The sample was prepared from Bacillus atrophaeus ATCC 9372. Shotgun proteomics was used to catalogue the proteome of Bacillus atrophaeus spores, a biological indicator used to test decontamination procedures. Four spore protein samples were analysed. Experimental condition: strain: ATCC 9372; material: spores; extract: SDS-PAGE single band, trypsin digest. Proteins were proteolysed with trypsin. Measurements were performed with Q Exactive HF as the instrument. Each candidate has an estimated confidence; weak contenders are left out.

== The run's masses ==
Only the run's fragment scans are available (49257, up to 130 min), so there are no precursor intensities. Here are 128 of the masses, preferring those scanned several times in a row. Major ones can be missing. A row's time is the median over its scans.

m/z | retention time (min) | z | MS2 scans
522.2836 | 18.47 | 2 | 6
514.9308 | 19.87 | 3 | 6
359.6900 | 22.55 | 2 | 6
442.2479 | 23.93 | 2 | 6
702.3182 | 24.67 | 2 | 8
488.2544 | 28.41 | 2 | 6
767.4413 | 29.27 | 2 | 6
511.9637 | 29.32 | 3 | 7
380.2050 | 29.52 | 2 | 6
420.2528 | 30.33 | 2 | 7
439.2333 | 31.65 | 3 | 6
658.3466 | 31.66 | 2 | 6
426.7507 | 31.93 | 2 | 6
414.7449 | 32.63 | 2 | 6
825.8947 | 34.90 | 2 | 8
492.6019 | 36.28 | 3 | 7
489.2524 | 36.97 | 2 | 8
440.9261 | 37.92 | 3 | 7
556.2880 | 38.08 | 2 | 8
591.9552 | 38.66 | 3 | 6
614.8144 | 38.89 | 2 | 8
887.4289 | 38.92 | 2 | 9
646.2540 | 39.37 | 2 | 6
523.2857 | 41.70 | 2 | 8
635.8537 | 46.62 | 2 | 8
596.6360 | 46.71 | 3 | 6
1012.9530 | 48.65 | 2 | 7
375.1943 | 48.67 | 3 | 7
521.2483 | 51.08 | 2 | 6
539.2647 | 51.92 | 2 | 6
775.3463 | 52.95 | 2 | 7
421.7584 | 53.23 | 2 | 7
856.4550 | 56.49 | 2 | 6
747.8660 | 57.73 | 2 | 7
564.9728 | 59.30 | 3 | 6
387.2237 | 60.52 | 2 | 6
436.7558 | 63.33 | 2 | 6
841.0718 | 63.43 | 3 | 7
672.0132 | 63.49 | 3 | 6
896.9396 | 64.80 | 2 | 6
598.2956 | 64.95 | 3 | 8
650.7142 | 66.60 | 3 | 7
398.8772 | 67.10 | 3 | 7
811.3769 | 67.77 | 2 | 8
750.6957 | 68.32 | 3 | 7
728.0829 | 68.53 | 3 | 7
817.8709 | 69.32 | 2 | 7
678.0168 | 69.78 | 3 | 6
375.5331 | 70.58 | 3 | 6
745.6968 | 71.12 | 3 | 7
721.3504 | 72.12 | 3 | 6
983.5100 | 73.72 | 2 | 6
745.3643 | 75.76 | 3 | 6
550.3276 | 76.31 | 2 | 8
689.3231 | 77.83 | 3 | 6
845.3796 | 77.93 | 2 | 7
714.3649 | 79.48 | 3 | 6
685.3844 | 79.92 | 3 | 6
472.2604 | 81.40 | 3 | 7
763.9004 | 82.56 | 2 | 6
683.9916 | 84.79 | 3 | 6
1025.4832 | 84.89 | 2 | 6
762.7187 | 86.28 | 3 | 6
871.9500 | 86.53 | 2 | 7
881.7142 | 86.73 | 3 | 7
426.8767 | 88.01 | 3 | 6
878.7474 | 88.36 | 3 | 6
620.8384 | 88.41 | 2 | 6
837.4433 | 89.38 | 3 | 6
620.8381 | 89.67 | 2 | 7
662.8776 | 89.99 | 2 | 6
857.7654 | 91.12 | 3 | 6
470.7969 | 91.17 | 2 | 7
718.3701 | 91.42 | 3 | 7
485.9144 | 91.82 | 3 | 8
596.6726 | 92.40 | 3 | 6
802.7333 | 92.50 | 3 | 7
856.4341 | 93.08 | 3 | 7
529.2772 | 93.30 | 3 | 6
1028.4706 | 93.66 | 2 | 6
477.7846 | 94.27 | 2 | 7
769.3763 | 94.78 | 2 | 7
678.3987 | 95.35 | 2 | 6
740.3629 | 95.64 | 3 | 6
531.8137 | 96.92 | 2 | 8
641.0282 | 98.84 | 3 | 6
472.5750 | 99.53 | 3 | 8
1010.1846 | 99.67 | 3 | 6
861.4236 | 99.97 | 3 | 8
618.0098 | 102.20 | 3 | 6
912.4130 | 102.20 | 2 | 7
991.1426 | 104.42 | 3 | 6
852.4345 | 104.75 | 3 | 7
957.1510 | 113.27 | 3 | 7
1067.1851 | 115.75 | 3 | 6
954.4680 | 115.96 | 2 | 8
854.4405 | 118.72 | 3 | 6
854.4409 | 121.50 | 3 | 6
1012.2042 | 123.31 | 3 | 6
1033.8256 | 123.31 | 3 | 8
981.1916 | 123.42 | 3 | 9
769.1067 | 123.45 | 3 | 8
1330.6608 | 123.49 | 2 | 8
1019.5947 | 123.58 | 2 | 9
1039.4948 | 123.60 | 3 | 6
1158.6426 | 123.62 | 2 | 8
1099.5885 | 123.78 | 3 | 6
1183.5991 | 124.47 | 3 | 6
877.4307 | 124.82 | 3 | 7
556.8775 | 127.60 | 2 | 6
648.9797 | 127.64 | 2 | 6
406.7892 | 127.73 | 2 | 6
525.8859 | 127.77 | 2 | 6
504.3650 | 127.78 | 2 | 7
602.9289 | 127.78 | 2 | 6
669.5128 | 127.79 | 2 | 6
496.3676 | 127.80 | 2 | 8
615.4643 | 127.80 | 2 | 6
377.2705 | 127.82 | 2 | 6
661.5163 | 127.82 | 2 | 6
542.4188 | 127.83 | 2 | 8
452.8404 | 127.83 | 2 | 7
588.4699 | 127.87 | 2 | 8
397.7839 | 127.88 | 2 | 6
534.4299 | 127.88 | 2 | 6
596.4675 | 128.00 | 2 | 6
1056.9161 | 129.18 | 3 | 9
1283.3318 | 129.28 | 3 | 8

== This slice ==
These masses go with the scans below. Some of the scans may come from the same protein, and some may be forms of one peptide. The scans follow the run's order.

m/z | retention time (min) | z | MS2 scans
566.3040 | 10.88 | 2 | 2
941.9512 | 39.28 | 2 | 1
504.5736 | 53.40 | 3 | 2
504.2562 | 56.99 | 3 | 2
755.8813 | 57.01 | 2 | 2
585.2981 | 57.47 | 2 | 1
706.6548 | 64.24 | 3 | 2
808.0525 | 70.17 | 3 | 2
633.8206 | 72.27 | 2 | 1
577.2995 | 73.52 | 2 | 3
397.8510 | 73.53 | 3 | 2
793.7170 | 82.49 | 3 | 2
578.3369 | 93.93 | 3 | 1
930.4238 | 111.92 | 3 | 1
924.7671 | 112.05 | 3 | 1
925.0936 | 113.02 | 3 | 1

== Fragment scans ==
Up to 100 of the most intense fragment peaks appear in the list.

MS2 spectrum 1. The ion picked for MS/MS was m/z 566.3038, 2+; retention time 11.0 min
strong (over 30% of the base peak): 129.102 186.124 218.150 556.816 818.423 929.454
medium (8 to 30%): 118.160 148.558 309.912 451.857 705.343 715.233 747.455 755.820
Likeliest peptide: GKQITEQEAK
Match confidence: high
Protein: Spore membrane component (BATR1942_09340, A0ABM5LYI6)
Assigned peaks: 129.102 -> y1-H2O; 186.124 -> b2; 218.150 -> y2; 705.343 -> y6; 818.423 -> y7; 929.454 -> y8-NH3

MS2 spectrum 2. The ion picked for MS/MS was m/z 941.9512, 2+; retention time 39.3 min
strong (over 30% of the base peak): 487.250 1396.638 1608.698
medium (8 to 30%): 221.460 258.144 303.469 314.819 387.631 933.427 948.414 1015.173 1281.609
Likeliest peptide: TNRDVYSVSMKDPDQK
Match confidence: low
Protein: Spore membrane component (BATR1942_09340, A0ABM5LYI6), if the peptide is right
Assigned peaks: 258.144 -> y2-NH3; 487.250 -> y4; 933.427 -> precursor-NH3²⁺; 1281.609 -> b11; 1396.638 -> b12

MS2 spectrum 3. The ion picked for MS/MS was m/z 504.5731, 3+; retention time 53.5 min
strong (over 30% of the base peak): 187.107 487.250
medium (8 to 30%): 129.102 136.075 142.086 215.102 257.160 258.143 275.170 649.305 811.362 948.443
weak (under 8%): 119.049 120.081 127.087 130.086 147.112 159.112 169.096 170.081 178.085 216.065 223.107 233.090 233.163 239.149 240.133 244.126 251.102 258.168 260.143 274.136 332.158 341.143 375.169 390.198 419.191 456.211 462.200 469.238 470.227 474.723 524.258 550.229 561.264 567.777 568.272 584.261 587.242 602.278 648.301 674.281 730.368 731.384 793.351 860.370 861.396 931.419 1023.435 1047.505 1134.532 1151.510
Likeliest peptide: DVYSVSMKDPDQK
Match confidence: very high
Protein: Spore membrane component (BATR1942_09340, A0ABM5LYI6)
Assigned peaks: 129.102 -> y1-H2O; 130.086 -> y1-NH3; 136.075 -> imm. Y; 147.112 -> y1; 187.107 -> a2; 215.102 -> b2; 223.107 -> internal-YS-CO; 233.090 -> internal-YS-H2O; 244.126 -> y4²⁺; 251.102 -> internal-YS; 257.160 -> y2-H2O; 258.143 -> y2-NH3; 260.143 -> internal-MK; 274.136 -> internal-SVS; 275.170 -> y2; 341.143 -> internal-PDQ; 375.169 -> internal-MKD; 390.198 -> y3; 462.200 -> internal-SMKD; 469.238 -> y4-H2O; 470.227 -> y4-NH3; 474.723 -> y8²⁺; 487.250 -> y4; 524.258 -> y9²⁺; 567.777 -> y10²⁺; 584.261 -> y5-H2O; 602.278 -> y5; 649.305 -> y11²⁺; 730.368 -> y6; 931.419 -> y8-NH3; 948.443 -> y8; 1047.505 -> y9; 1134.532 -> y10

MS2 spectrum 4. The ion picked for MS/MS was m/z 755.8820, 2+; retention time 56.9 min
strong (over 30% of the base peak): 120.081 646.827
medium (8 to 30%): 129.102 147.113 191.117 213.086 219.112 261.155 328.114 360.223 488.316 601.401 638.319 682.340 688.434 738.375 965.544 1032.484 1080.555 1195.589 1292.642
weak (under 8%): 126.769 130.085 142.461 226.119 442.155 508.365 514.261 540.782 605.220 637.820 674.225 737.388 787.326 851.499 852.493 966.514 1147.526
Likeliest peptide: FAPDDNYSIKVNK
Match confidence: very high
Protein: Spore membrane component (BATR1942_09340, A0ABM5LYI6)
Assigned peaks: 120.081 -> imm. F; 129.102 -> y1-H2O; 130.085 -> y1-NH3; 147.113 -> y1; 191.117 -> a2; 213.086 -> internal-PD; 219.112 -> b2; 261.155 -> y2; 328.114 -> internal-PDD; 360.223 -> y3; 442.155 -> internal-PDDN; 488.316 -> y4; 540.782 -> y9²⁺; 601.401 -> y5; 605.220 -> internal-PDDNY; 637.820 -> y11-H2O²⁺; 638.319 -> y11-NH3²⁺; 646.827 -> y11²⁺; 682.340 -> y12²⁺; 688.434 -> y6; 851.499 -> y7; 965.544 -> y8; 1080.555 -> y9; 1195.589 -> y10; 1292.642 -> y11

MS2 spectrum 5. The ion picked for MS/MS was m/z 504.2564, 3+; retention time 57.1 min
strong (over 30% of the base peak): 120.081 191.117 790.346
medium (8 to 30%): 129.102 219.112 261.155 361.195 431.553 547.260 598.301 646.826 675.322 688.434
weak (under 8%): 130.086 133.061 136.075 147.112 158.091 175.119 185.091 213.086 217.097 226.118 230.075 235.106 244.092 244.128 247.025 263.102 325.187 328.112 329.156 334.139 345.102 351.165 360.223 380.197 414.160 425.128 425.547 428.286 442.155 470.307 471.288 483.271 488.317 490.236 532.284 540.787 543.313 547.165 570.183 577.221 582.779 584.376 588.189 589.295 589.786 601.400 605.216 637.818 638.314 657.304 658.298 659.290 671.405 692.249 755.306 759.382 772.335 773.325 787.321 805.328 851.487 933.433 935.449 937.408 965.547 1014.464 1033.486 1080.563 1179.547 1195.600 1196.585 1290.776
The same neutral mass as scan 4, in a different charge state and at about the same time. Shared peaks include that scan's y5, y6, y7, y8, y9, y9²⁺, y10 and y11²⁺.
Likeliest peptide: FAPDDNYSIKVNK
Match confidence: very high
Protein: Spore membrane component (BATR1942_09340, A0ABM5LYI6)
Assigned peaks: 120.081 -> imm. F; 129.102 -> y1-H2O; 130.086 -> y1-NH3; 136.075 -> imm. Y; 147.112 -> y1; 185.091 -> internal-PD-CO; 191.117 -> a2; 213.086 -> internal-PD; 219.112 -> b2; 230.075 -> internal-DN; 244.128 -> y2-NH3; 261.155 -> y2; 328.112 -> internal-PDD; 345.102 -> internal-DDN; 360.223 -> y3; 428.286 -> internal-SIKV; 431.553 -> y11³⁺; 442.155 -> internal-PDDN; 470.307 -> y4-H2O; 471.288 -> y4-NH3; 483.271 -> y8²⁺; 488.317 -> y4; 540.787 -> y9²⁺; 584.376 -> y5-NH3; 589.295 -> y10-H2O²⁺; 589.786 -> y10-NH3²⁺; 598.301 -> y10²⁺; 601.400 -> y5; 605.216 -> internal-PDDNY; 637.818 -> y11-H2O²⁺; 638.314 -> y11-NH3²⁺; 646.826 -> y11²⁺; 671.405 -> y6-NH3; 688.434 -> y6; 692.249 -> internal-PDDNYS; 851.487 -> y7; 965.547 -> y8; 1080.563 -> y9; 1195.600 -> y10
Likely also present: AFDQGEWR (2+, m/z 504.73): 175.119 -> y1; 334.139 -> b3; 361.195 -> y2; 490.236 -> y3; 547.260 -> y4; 675.322 -> y5; 790.346 -> y6; 937.408 -> y7

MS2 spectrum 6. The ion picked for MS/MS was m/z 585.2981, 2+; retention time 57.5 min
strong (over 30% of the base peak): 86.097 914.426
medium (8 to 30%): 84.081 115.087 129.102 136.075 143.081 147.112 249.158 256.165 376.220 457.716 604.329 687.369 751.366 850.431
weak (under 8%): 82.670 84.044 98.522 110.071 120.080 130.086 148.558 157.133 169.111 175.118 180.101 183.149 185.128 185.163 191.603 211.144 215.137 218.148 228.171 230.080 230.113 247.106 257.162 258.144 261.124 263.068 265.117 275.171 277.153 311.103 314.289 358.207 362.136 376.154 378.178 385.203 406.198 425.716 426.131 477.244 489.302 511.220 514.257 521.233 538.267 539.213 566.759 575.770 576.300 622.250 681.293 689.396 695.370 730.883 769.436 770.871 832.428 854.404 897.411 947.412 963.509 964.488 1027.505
Likeliest peptide: AAIYM(ox)DITQK
Match confidence: very high
Protein: Spore membrane component (BATR1942_09340, A0ABM5LYI6)
Assigned peaks: 84.044 -> imm. Q-NH3; 84.081 -> imm. K-NH3; 86.097 -> imm. L/I; 115.087 -> a2; 129.102 -> y1-H2O; 130.086 -> y1-NH3; 136.075 -> imm. Y; 143.081 -> b2; 147.112 -> y1; 157.133 -> internal-AI-CO; 185.128 -> internal-AI; 215.137 -> internal-IT; 228.171 -> a3; 230.113 -> internal-TQ; 249.158 -> internal-IY-CO; 256.165 -> b3; 257.162 -> y2-H2O; 258.144 -> y2-NH3; 263.068 -> internal-M(ox)D; 275.171 -> y2; 277.153 -> internal-IY; 311.103 -> internal-YM(ox); 358.207 -> y3-H2O; 376.154 -> internal-M(ox)DI; 376.220 -> y3; 425.716 -> y7-CH4SO²⁺; 426.131 -> internal-YM(ox)D; 457.716 -> y7²⁺; 489.302 -> y4; 514.257 -> y8²⁺; 539.213 -> internal-IYM(ox)D; 604.329 -> y5; 681.293 -> b6; 687.369 -> y6-CH4SO; 751.366 -> y6; 850.431 -> y7-CH4SO; 914.426 -> y7; 963.509 -> y8-CH4SO; 1027.505 -> y8

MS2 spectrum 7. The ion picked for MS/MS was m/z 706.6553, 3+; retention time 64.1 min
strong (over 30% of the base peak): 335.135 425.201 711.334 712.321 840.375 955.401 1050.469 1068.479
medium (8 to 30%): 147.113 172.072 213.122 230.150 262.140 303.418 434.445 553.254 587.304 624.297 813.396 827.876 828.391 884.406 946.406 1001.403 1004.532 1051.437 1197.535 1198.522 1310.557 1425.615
Likeliest peptide: NGYETKDLEIDESAQYDK
Match confidence: very high
Protein: Spore membrane component (BATR1942_09340, A0ABM5LYI6)
Assigned peaks: 147.113 -> y1; 172.072 -> b2; 230.150 -> internal-TK; 262.140 -> y2; 335.135 -> b3; 425.201 -> y3; 553.254 -> y4; 624.297 -> y5; 711.334 -> y6; 840.375 -> y7; 955.401 -> y8; 1050.469 -> b9; 1051.437 -> y9-NH3; 1068.479 -> y9; 1197.535 -> y10; 1425.615 -> y12

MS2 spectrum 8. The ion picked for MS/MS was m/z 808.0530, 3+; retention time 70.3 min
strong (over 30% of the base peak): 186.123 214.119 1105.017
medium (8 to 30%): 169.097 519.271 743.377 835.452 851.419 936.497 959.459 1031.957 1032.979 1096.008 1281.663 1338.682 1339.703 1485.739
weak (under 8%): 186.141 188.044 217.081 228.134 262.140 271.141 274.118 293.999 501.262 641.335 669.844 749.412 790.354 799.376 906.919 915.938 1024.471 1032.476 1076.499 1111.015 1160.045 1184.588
Likeliest peptide: NVGSFSESEFGPTFTSTKKEDK
Match confidence: very high
Protein: Spore membrane component (BATR1942_09340, A0ABM5LYI6)
Assigned peaks: 186.123 -> a2; 214.119 -> b2; 217.081 -> internal-SE; 262.140 -> y2; 271.141 -> b3; 501.262 -> y4-H2O; 519.271 -> y4; 641.335 -> y11²⁺; 669.844 -> y12²⁺; 743.377 -> y13²⁺; 799.376 -> y14-NH3²⁺; 835.452 -> y7; 851.419 -> y15²⁺; 906.919 -> y16-H2O²⁺; 915.938 -> y16²⁺; 936.497 -> y8; 959.459 -> y17²⁺; 1024.471 -> y18-NH3²⁺; 1032.979 -> y18²⁺; 1076.499 -> y19²⁺; 1096.008 -> y20-H2O²⁺; 1105.017 -> y20²⁺; 1281.663 -> y11; 1338.682 -> y12; 1485.739 -> y13

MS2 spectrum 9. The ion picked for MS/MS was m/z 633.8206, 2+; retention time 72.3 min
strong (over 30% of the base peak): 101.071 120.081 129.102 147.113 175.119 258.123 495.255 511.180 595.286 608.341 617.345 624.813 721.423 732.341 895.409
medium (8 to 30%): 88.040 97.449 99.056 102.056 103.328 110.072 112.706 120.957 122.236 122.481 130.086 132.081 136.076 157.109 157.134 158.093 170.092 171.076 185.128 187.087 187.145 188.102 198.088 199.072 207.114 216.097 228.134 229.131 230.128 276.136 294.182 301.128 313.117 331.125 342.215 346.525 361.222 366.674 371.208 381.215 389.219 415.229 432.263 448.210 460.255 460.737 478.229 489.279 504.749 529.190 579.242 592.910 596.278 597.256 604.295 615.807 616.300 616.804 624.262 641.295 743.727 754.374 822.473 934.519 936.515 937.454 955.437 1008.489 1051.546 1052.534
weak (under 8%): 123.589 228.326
Likeliest peptide: QSDNTIINSFK
Match confidence: very high
Protein: Spore membrane component (BATR1942_09340, A0ABM5LYI6)
Assigned peaks: 88.040 -> imm. D; 101.071 -> a1; 120.081 -> imm. F; 129.102 -> y1-H2O; 130.086 -> y1-NH3; 147.113 -> y1; 188.102 -> a2; 198.088 -> b2-H2O; 199.072 -> b2-NH3; 216.097 -> b2; 228.134 -> internal-IN; 294.182 -> y2; 313.117 -> b3-H2O; 331.125 -> b3; 361.222 -> y6²⁺; 381.215 -> y3; 460.255 -> y8-NH3²⁺; 478.229 -> y4-NH3; 495.255 -> y4; 529.190 -> b5-NH3; 608.341 -> y5; 624.813 -> precursor-H2O²⁺; 641.295 -> b6-H2O; 721.423 -> y6; 754.374 -> b7-H2O; 822.473 -> y7; 936.515 -> y8; 955.437 -> b9-H2O; 1051.546 -> y9

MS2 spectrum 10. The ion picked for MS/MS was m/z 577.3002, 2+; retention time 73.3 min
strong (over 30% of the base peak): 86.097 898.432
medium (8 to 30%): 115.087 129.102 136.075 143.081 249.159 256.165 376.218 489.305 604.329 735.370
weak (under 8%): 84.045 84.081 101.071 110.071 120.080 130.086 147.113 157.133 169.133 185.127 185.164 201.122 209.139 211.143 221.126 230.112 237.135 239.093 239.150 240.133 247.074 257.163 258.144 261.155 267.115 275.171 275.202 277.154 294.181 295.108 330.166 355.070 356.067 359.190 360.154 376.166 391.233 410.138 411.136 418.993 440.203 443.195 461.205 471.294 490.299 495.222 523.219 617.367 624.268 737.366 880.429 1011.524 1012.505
Compared with scan 6, the neutral mass is about 16.00 Da lighter. Recurring here: that scan's b2, b3, y1, y2, y3, y4 and y5. Moved by the same mass: that scan's y6 to 735.370, y7 to 898.432, y8 to 1011.524.
Likeliest peptide: AAIYMDITQK
Match confidence: very high
Protein: Spore membrane component (BATR1942_09340, A0ABM5LYI6)
Assigned peaks: 84.045 -> imm. Q-NH3; 84.081 -> imm. K-NH3; 86.097 -> imm. L/I; 101.071 -> imm. Q; 115.087 -> a2; 129.102 -> y1-H2O; 130.086 -> y1-NH3; 136.075 -> imm. Y; 143.081 -> b2; 147.113 -> y1; 157.133 -> internal-AI-CO; 185.127 -> internal-AI; 230.112 -> internal-TQ; 247.074 -> internal-MD; 249.159 -> internal-IY-CO; 256.165 -> b3; 257.163 -> y2-H2O; 258.144 -> y2-NH3; 267.115 -> internal-YM-CO; 275.171 -> y2; 277.154 -> internal-IY; 295.108 -> internal-YM; 330.166 -> internal-DIT; 359.190 -> y3-NH3; 376.218 -> y3; 410.138 -> internal-YMD; 461.205 -> internal-MDIT; 471.294 -> y4-H2O; 489.305 -> y4; 523.219 -> internal-IYMD; 604.329 -> y5; 735.370 -> y6; 880.429 -> y7-H2O; 898.432 -> y7; 1011.524 -> y8

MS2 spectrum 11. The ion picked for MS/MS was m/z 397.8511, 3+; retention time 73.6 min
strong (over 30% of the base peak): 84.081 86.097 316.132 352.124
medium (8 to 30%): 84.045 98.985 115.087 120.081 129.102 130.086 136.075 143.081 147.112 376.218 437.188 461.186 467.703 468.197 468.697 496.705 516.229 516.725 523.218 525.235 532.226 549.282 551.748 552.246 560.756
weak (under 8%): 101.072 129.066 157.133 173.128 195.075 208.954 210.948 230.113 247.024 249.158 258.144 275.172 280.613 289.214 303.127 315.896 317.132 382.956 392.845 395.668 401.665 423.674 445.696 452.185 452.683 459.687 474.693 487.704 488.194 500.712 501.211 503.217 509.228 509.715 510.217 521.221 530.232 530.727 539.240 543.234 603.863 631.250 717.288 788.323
Against scan 10, the neutral mass is about 37.95 Da heavier. Recurring here: scan 10's b2, y1, y2 and y3.
Likeliest peptide: AAIYMDITQK and a calcium ion in place of two protons (+37.947 Da), position not fixed by the fragments
Match confidence: high
Protein: Spore membrane component (BATR1942_09340, A0ABM5LYI6)
Assigned peaks: 84.045 -> imm. Q-NH3; 84.081 -> imm. K-NH3; 86.097 -> imm. L/I; 101.072 -> imm. Q; 115.087 -> a2; 129.102 -> y1-H2O; 130.086 -> y1-NH3; 136.075 -> imm. Y; 143.081 -> b2; 147.112 -> y1; 258.144 -> y2-NH3; 275.172 -> y2; 376.218 -> y3; 459.687 -> y7-H2O²⁺; 468.697 -> y7²⁺; 516.229 -> y8-H2O²⁺; 516.725 -> y8-NH3²⁺; 525.235 -> y8²⁺; 551.748 -> y9-H2O²⁺; 552.246 -> y9-NH3²⁺; 560.756 -> y9²⁺

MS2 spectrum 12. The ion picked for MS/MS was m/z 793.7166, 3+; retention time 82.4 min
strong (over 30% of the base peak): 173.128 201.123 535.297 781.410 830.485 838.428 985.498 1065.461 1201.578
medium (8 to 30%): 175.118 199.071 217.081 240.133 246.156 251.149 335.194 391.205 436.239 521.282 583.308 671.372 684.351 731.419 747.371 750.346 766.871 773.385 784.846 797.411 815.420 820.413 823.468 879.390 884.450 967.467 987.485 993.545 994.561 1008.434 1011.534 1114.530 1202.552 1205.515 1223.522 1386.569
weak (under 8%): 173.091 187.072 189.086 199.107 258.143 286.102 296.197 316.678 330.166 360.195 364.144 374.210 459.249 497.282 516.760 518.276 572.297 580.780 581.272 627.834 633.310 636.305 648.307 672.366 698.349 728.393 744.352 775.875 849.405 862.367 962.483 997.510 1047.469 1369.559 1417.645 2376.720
Likeliest peptide: TVEKNVGSFSESEFGPTFTSTK
Match confidence: very high
Protein: Spore membrane component (BATR1942_09340, A0ABM5LYI6)
Assigned peaks: 173.128 -> a2; 189.086 -> internal-TS; 199.071 -> internal-SE-H2O; 199.107 -> internal-PT; 201.123 -> b2; 217.081 -> internal-SE; 240.133 -> internal-EK-H2O; 258.143 -> internal-EK; 330.166 -> b3; 335.194 -> y3; 391.205 -> y7²⁺; 436.239 -> y4; 516.760 -> b10-NH3²⁺; 572.297 -> b5; 580.780 -> b11-H2O²⁺; 581.272 -> b11-NH3²⁺; 583.308 -> y5; 633.310 -> b12²⁺; 671.372 -> b6; 684.351 -> y6; 728.393 -> b7; 781.410 -> y7; 797.411 -> b8-H2O; 815.420 -> b8; 820.413 -> y8-H2O; 838.428 -> y8; 962.483 -> b9; 985.498 -> y9; 1114.530 -> y10; 1201.578 -> y11; 1417.645 -> y13
Likely also present: IHANVPVVYYGTGEENDFQAR (3+, m/z 793.72): 175.118 -> y1; 246.156 -> y2; 251.149 -> b2; 521.282 -> y4; 535.297 -> b5; 636.305 -> y5; 731.419 -> b7; 750.346 -> y6; 830.485 -> b8; 879.390 -> y7; 993.545 -> b9; 1008.434 -> y8; 1065.461 -> y9; 1223.522 -> y11

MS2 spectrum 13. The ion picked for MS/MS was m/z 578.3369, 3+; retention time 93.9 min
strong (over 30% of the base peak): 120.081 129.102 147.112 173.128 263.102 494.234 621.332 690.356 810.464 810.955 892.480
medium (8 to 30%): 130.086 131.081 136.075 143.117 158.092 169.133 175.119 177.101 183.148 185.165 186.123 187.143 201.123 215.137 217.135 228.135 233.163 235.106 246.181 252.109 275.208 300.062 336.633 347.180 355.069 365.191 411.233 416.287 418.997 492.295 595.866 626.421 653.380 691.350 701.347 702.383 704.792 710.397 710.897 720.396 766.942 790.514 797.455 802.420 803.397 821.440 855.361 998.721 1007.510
Likeliest peptide: ISLNDASNKALAFLKK
Match confidence: very high
Protein: Spore membrane component (BATR1942_09340, A0ABM5LYI6)
Assigned peaks: 120.081 -> imm. F; 129.102 -> y1-H2O; 130.086 -> y1-NH3; 147.112 -> y1; 173.128 -> a2; 201.123 -> b2; 275.208 -> y2; 595.866 -> y11²⁺; 653.380 -> y12²⁺; 701.347 -> b7; 710.397 -> y13²⁺; 710.897 -> y13²⁺ isotope; 766.942 -> y14²⁺; 790.514 -> y7; 810.464 -> y15²⁺

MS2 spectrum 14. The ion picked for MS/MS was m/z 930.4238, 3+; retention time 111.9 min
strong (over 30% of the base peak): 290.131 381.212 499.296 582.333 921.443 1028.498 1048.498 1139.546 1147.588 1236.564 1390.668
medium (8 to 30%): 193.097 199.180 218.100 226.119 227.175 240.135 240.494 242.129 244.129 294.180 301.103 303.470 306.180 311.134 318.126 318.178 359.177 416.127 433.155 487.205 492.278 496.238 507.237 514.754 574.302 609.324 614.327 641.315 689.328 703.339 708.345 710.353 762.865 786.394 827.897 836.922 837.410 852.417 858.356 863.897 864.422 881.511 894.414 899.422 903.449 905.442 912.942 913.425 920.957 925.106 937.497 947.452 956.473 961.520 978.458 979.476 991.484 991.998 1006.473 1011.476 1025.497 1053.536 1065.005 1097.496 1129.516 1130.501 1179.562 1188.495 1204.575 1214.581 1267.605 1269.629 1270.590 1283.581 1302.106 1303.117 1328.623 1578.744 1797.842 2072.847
Likeliest peptide: WMDVEM(ox)ALASDEKQSDNTIIN(deam)SFK
Match confidence: very high
Protein: Spore membrane component (BATR1942_09340, A0ABM5LYI6)
Assigned peaks: 290.131 -> a2; 294.180 -> y2; 318.126 -> b2; 381.212 -> y3; 433.155 -> b3; 496.238 -> y4; 609.324 -> y5; 762.865 -> y13²⁺; 863.897 -> y15²⁺; 899.422 -> y16²⁺; 937.497 -> y8; 947.452 -> y17-NH3²⁺; 991.484 -> y18²⁺; 1065.005 -> y19²⁺; 1129.516 -> y20²⁺; 1139.546 -> y10; 1204.575 -> y22-CH4SO²⁺; 1236.564 -> y22²⁺; 1267.605 -> y11; 1302.106 -> y23²⁺; 1797.842 -> y16

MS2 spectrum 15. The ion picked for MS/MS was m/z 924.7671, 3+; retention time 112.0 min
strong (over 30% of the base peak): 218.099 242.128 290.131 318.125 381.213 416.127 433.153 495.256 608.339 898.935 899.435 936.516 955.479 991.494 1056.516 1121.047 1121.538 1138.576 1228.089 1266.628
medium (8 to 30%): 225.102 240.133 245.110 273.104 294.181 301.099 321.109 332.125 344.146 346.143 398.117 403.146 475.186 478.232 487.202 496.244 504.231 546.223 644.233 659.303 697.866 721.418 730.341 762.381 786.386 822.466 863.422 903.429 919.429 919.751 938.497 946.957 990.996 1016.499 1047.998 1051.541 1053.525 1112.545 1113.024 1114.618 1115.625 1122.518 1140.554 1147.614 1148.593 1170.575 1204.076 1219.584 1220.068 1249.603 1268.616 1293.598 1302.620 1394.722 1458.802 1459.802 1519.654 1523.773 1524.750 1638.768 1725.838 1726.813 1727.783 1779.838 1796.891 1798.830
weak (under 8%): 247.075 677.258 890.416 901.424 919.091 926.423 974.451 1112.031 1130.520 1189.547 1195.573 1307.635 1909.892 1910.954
Against scan 9, this peptide measures about 1505.65 Da heavier. The peaks in common include scan 9's y2, y3, y4, y5, y6, y7, y8 and y9.
Likeliest peptide: WMDVEMALASDEKQSDNTIINSFK
Match confidence: very high
Protein: Spore membrane component (BATR1942_09340, A0ABM5LYI6)
Assigned peaks: 247.075 -> internal-MD; 290.131 -> a2; 294.181 -> y2; 318.125 -> b2; 332.125 -> internal-EMA; 344.146 -> internal-DVE; 346.143 -> internal-MDV; 381.213 -> y3; 403.146 -> internal-ASDE; 433.153 -> b3; 475.186 -> internal-MDVE; 478.232 -> y4-NH3; 495.256 -> y4; 608.339 -> y5; 697.866 -> y12²⁺; 721.418 -> y6; 762.381 -> y13²⁺; 822.466 -> y7; 863.422 -> y15²⁺; 890.416 -> y16-NH3²⁺; 898.935 -> y16²⁺; 899.435 -> y16²⁺ isotope; 919.091 -> precursor-NH3³⁺; 936.516 -> y8; 946.957 -> y17-NH3²⁺; 955.479 -> y17²⁺; 990.996 -> y18²⁺; 991.494 -> y18²⁺ isotope; 1047.998 -> y19-NH3²⁺; 1051.541 -> y9; 1056.516 -> y19²⁺; 1112.031 -> y20-H2O²⁺; 1112.545 -> y20-NH3²⁺; 1121.047 -> y20²⁺; 1121.538 -> y10-NH3; 1130.520 -> b20-H2O²⁺; 1138.576 -> y10; 1170.575 -> y21²⁺; 1219.584 -> y22-NH3²⁺; 1228.089 -> y22²⁺; 1249.603 -> y11-NH3; 1266.628 -> y11; 1293.598 -> y23²⁺; 1394.722 -> y12; 1523.773 -> y13; 1638.768 -> y14; 1725.838 -> y15; 1779.838 -> y16-NH3; 1796.891 -> y16

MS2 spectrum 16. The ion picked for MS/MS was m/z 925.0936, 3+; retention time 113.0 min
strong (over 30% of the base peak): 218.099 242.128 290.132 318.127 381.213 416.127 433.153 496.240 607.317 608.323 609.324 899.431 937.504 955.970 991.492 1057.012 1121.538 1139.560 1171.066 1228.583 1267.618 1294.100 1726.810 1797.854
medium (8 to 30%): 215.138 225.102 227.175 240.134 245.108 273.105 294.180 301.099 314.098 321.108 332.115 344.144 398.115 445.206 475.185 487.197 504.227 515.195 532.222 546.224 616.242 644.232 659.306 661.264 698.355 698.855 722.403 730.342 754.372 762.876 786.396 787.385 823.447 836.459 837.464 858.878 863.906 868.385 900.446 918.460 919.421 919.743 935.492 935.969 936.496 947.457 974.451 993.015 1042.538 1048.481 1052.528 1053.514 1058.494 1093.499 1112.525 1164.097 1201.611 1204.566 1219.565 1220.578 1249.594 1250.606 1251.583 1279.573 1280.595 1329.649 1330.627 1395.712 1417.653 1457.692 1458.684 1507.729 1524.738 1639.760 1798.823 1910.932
Compared with scan 15, this peptide measures about 0.98 Da heavier. The peaks in common include scan 15's b2, b3, y2 and y3. Shifted by that mass: that scan's y4 to 496.240, y5 to 609.324, y6 to 722.403, y7 to 823.447, y8 to 937.504.
Likeliest peptide: WMDVEMALASDEKQSDNTIIN(deam)SFK
Match confidence: very high
Protein: Spore membrane component (BATR1942_09340, A0ABM5LYI6)
Assigned peaks: 215.138 -> internal-TI; 227.175 -> internal-II; 290.132 -> a2; 294.180 -> y2; 318.127 -> b2; 344.144 -> internal-DVE; 381.213 -> y3; 433.153 -> b3; 475.185 -> internal-MDVE; 496.240 -> y4; 504.227 -> a4; 532.222 -> b4; 609.324 -> y5; 661.264 -> b5; 698.355 -> y12²⁺; 698.855 -> y12²⁺ isotope; 722.403 -> y6; 754.372 -> y13-NH3²⁺; 762.876 -> y13²⁺; 823.447 -> y7; 863.906 -> y15²⁺; 899.431 -> y16²⁺; 919.421 -> precursor-NH3³⁺; 937.504 -> y8; 947.457 -> y17-NH3²⁺; 955.970 -> y17²⁺; 991.492 -> y18²⁺; 1048.481 -> y19-NH3²⁺; 1052.528 -> y9; 1057.012 -> y19²⁺; 1112.525 -> y20-H2O²⁺; 1121.538 -> y20²⁺; 1139.560 -> y10; 1171.066 -> y21²⁺; 1219.565 -> y22-H2O²⁺; 1228.583 -> y22²⁺; 1249.594 -> y11-H2O; 1250.606 -> y11-NH3; 1267.618 -> y11; 1294.100 -> y23²⁺; 1395.712 -> y12; 1507.729 -> y13-NH3; 1524.738 -> y13; 1639.760 -> y14; 1726.810 -> y15; 1797.854 -> y16; 1910.932 -> y17

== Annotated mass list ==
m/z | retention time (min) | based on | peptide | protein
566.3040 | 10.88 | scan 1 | GKQITEQEAK | Spore membrane component (A0ABM5LYI6)
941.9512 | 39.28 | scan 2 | TNRDVYSVSMKDPDQK (uncertain) | Spore membrane component (A0ABM5LYI6), if the peptide is right
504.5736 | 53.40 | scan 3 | DVYSVSMKDPDQK | Spore membrane component (A0ABM5LYI6)
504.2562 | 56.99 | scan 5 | FAPDDNYSIKVNK | Spore membrane component (A0ABM5LYI6)
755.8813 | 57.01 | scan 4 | FAPDDNYSIKVNK | Spore membrane component (A0ABM5LYI6)
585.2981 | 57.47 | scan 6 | AAIYM(ox)DITQK | Spore membrane component (A0ABM5LYI6)
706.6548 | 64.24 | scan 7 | NGYETKDLEIDESAQYDK | Spore membrane component (A0ABM5LYI6)
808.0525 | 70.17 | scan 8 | NVGSFSESEFGPTFTSTKKEDK | Spore membrane component (A0ABM5LYI6)
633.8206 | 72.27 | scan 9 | QSDNTIINSFK | Spore membrane component (A0ABM5LYI6)
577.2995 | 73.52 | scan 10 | AAIYMDITQK | Spore membrane component (A0ABM5LYI6)
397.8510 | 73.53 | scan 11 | AAIYMDITQK, carrying a calcium ion in place of two protons (+37.947 Da) at an undetermined site | Spore membrane component (A0ABM5LYI6)
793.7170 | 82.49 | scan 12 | TVEKNVGSFSESEFGPTFTSTK | Spore membrane component (A0ABM5LYI6)
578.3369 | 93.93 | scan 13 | ISLNDASNKALAFLKK | Spore membrane component (A0ABM5LYI6)
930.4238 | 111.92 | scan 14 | WMDVEM(ox)ALASDEKQSDNTIIN(deam)SFK | Spore membrane component (A0ABM5LYI6)
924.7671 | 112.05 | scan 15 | WMDVEMALASDEKQSDNTIINSFK | Spore membrane component (A0ABM5LYI6)
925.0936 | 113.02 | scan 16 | WMDVEMALASDEKQSDNTIIN(deam)SFK | Spore membrane component (A0ABM5LYI6)

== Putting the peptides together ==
- Scans 1, 3, 4, 5, 6, 7, 8, 9, 10, 11, 12, 13, 14, 15 and 16: 10 peptides of Spore membrane component (BATR1942_09340, A0ABM5LYI6). These scans cover residues 160-209, 216-225, 231-243, 251-273 and 291-324 of its 449 residues. Scan 2 may belong here too.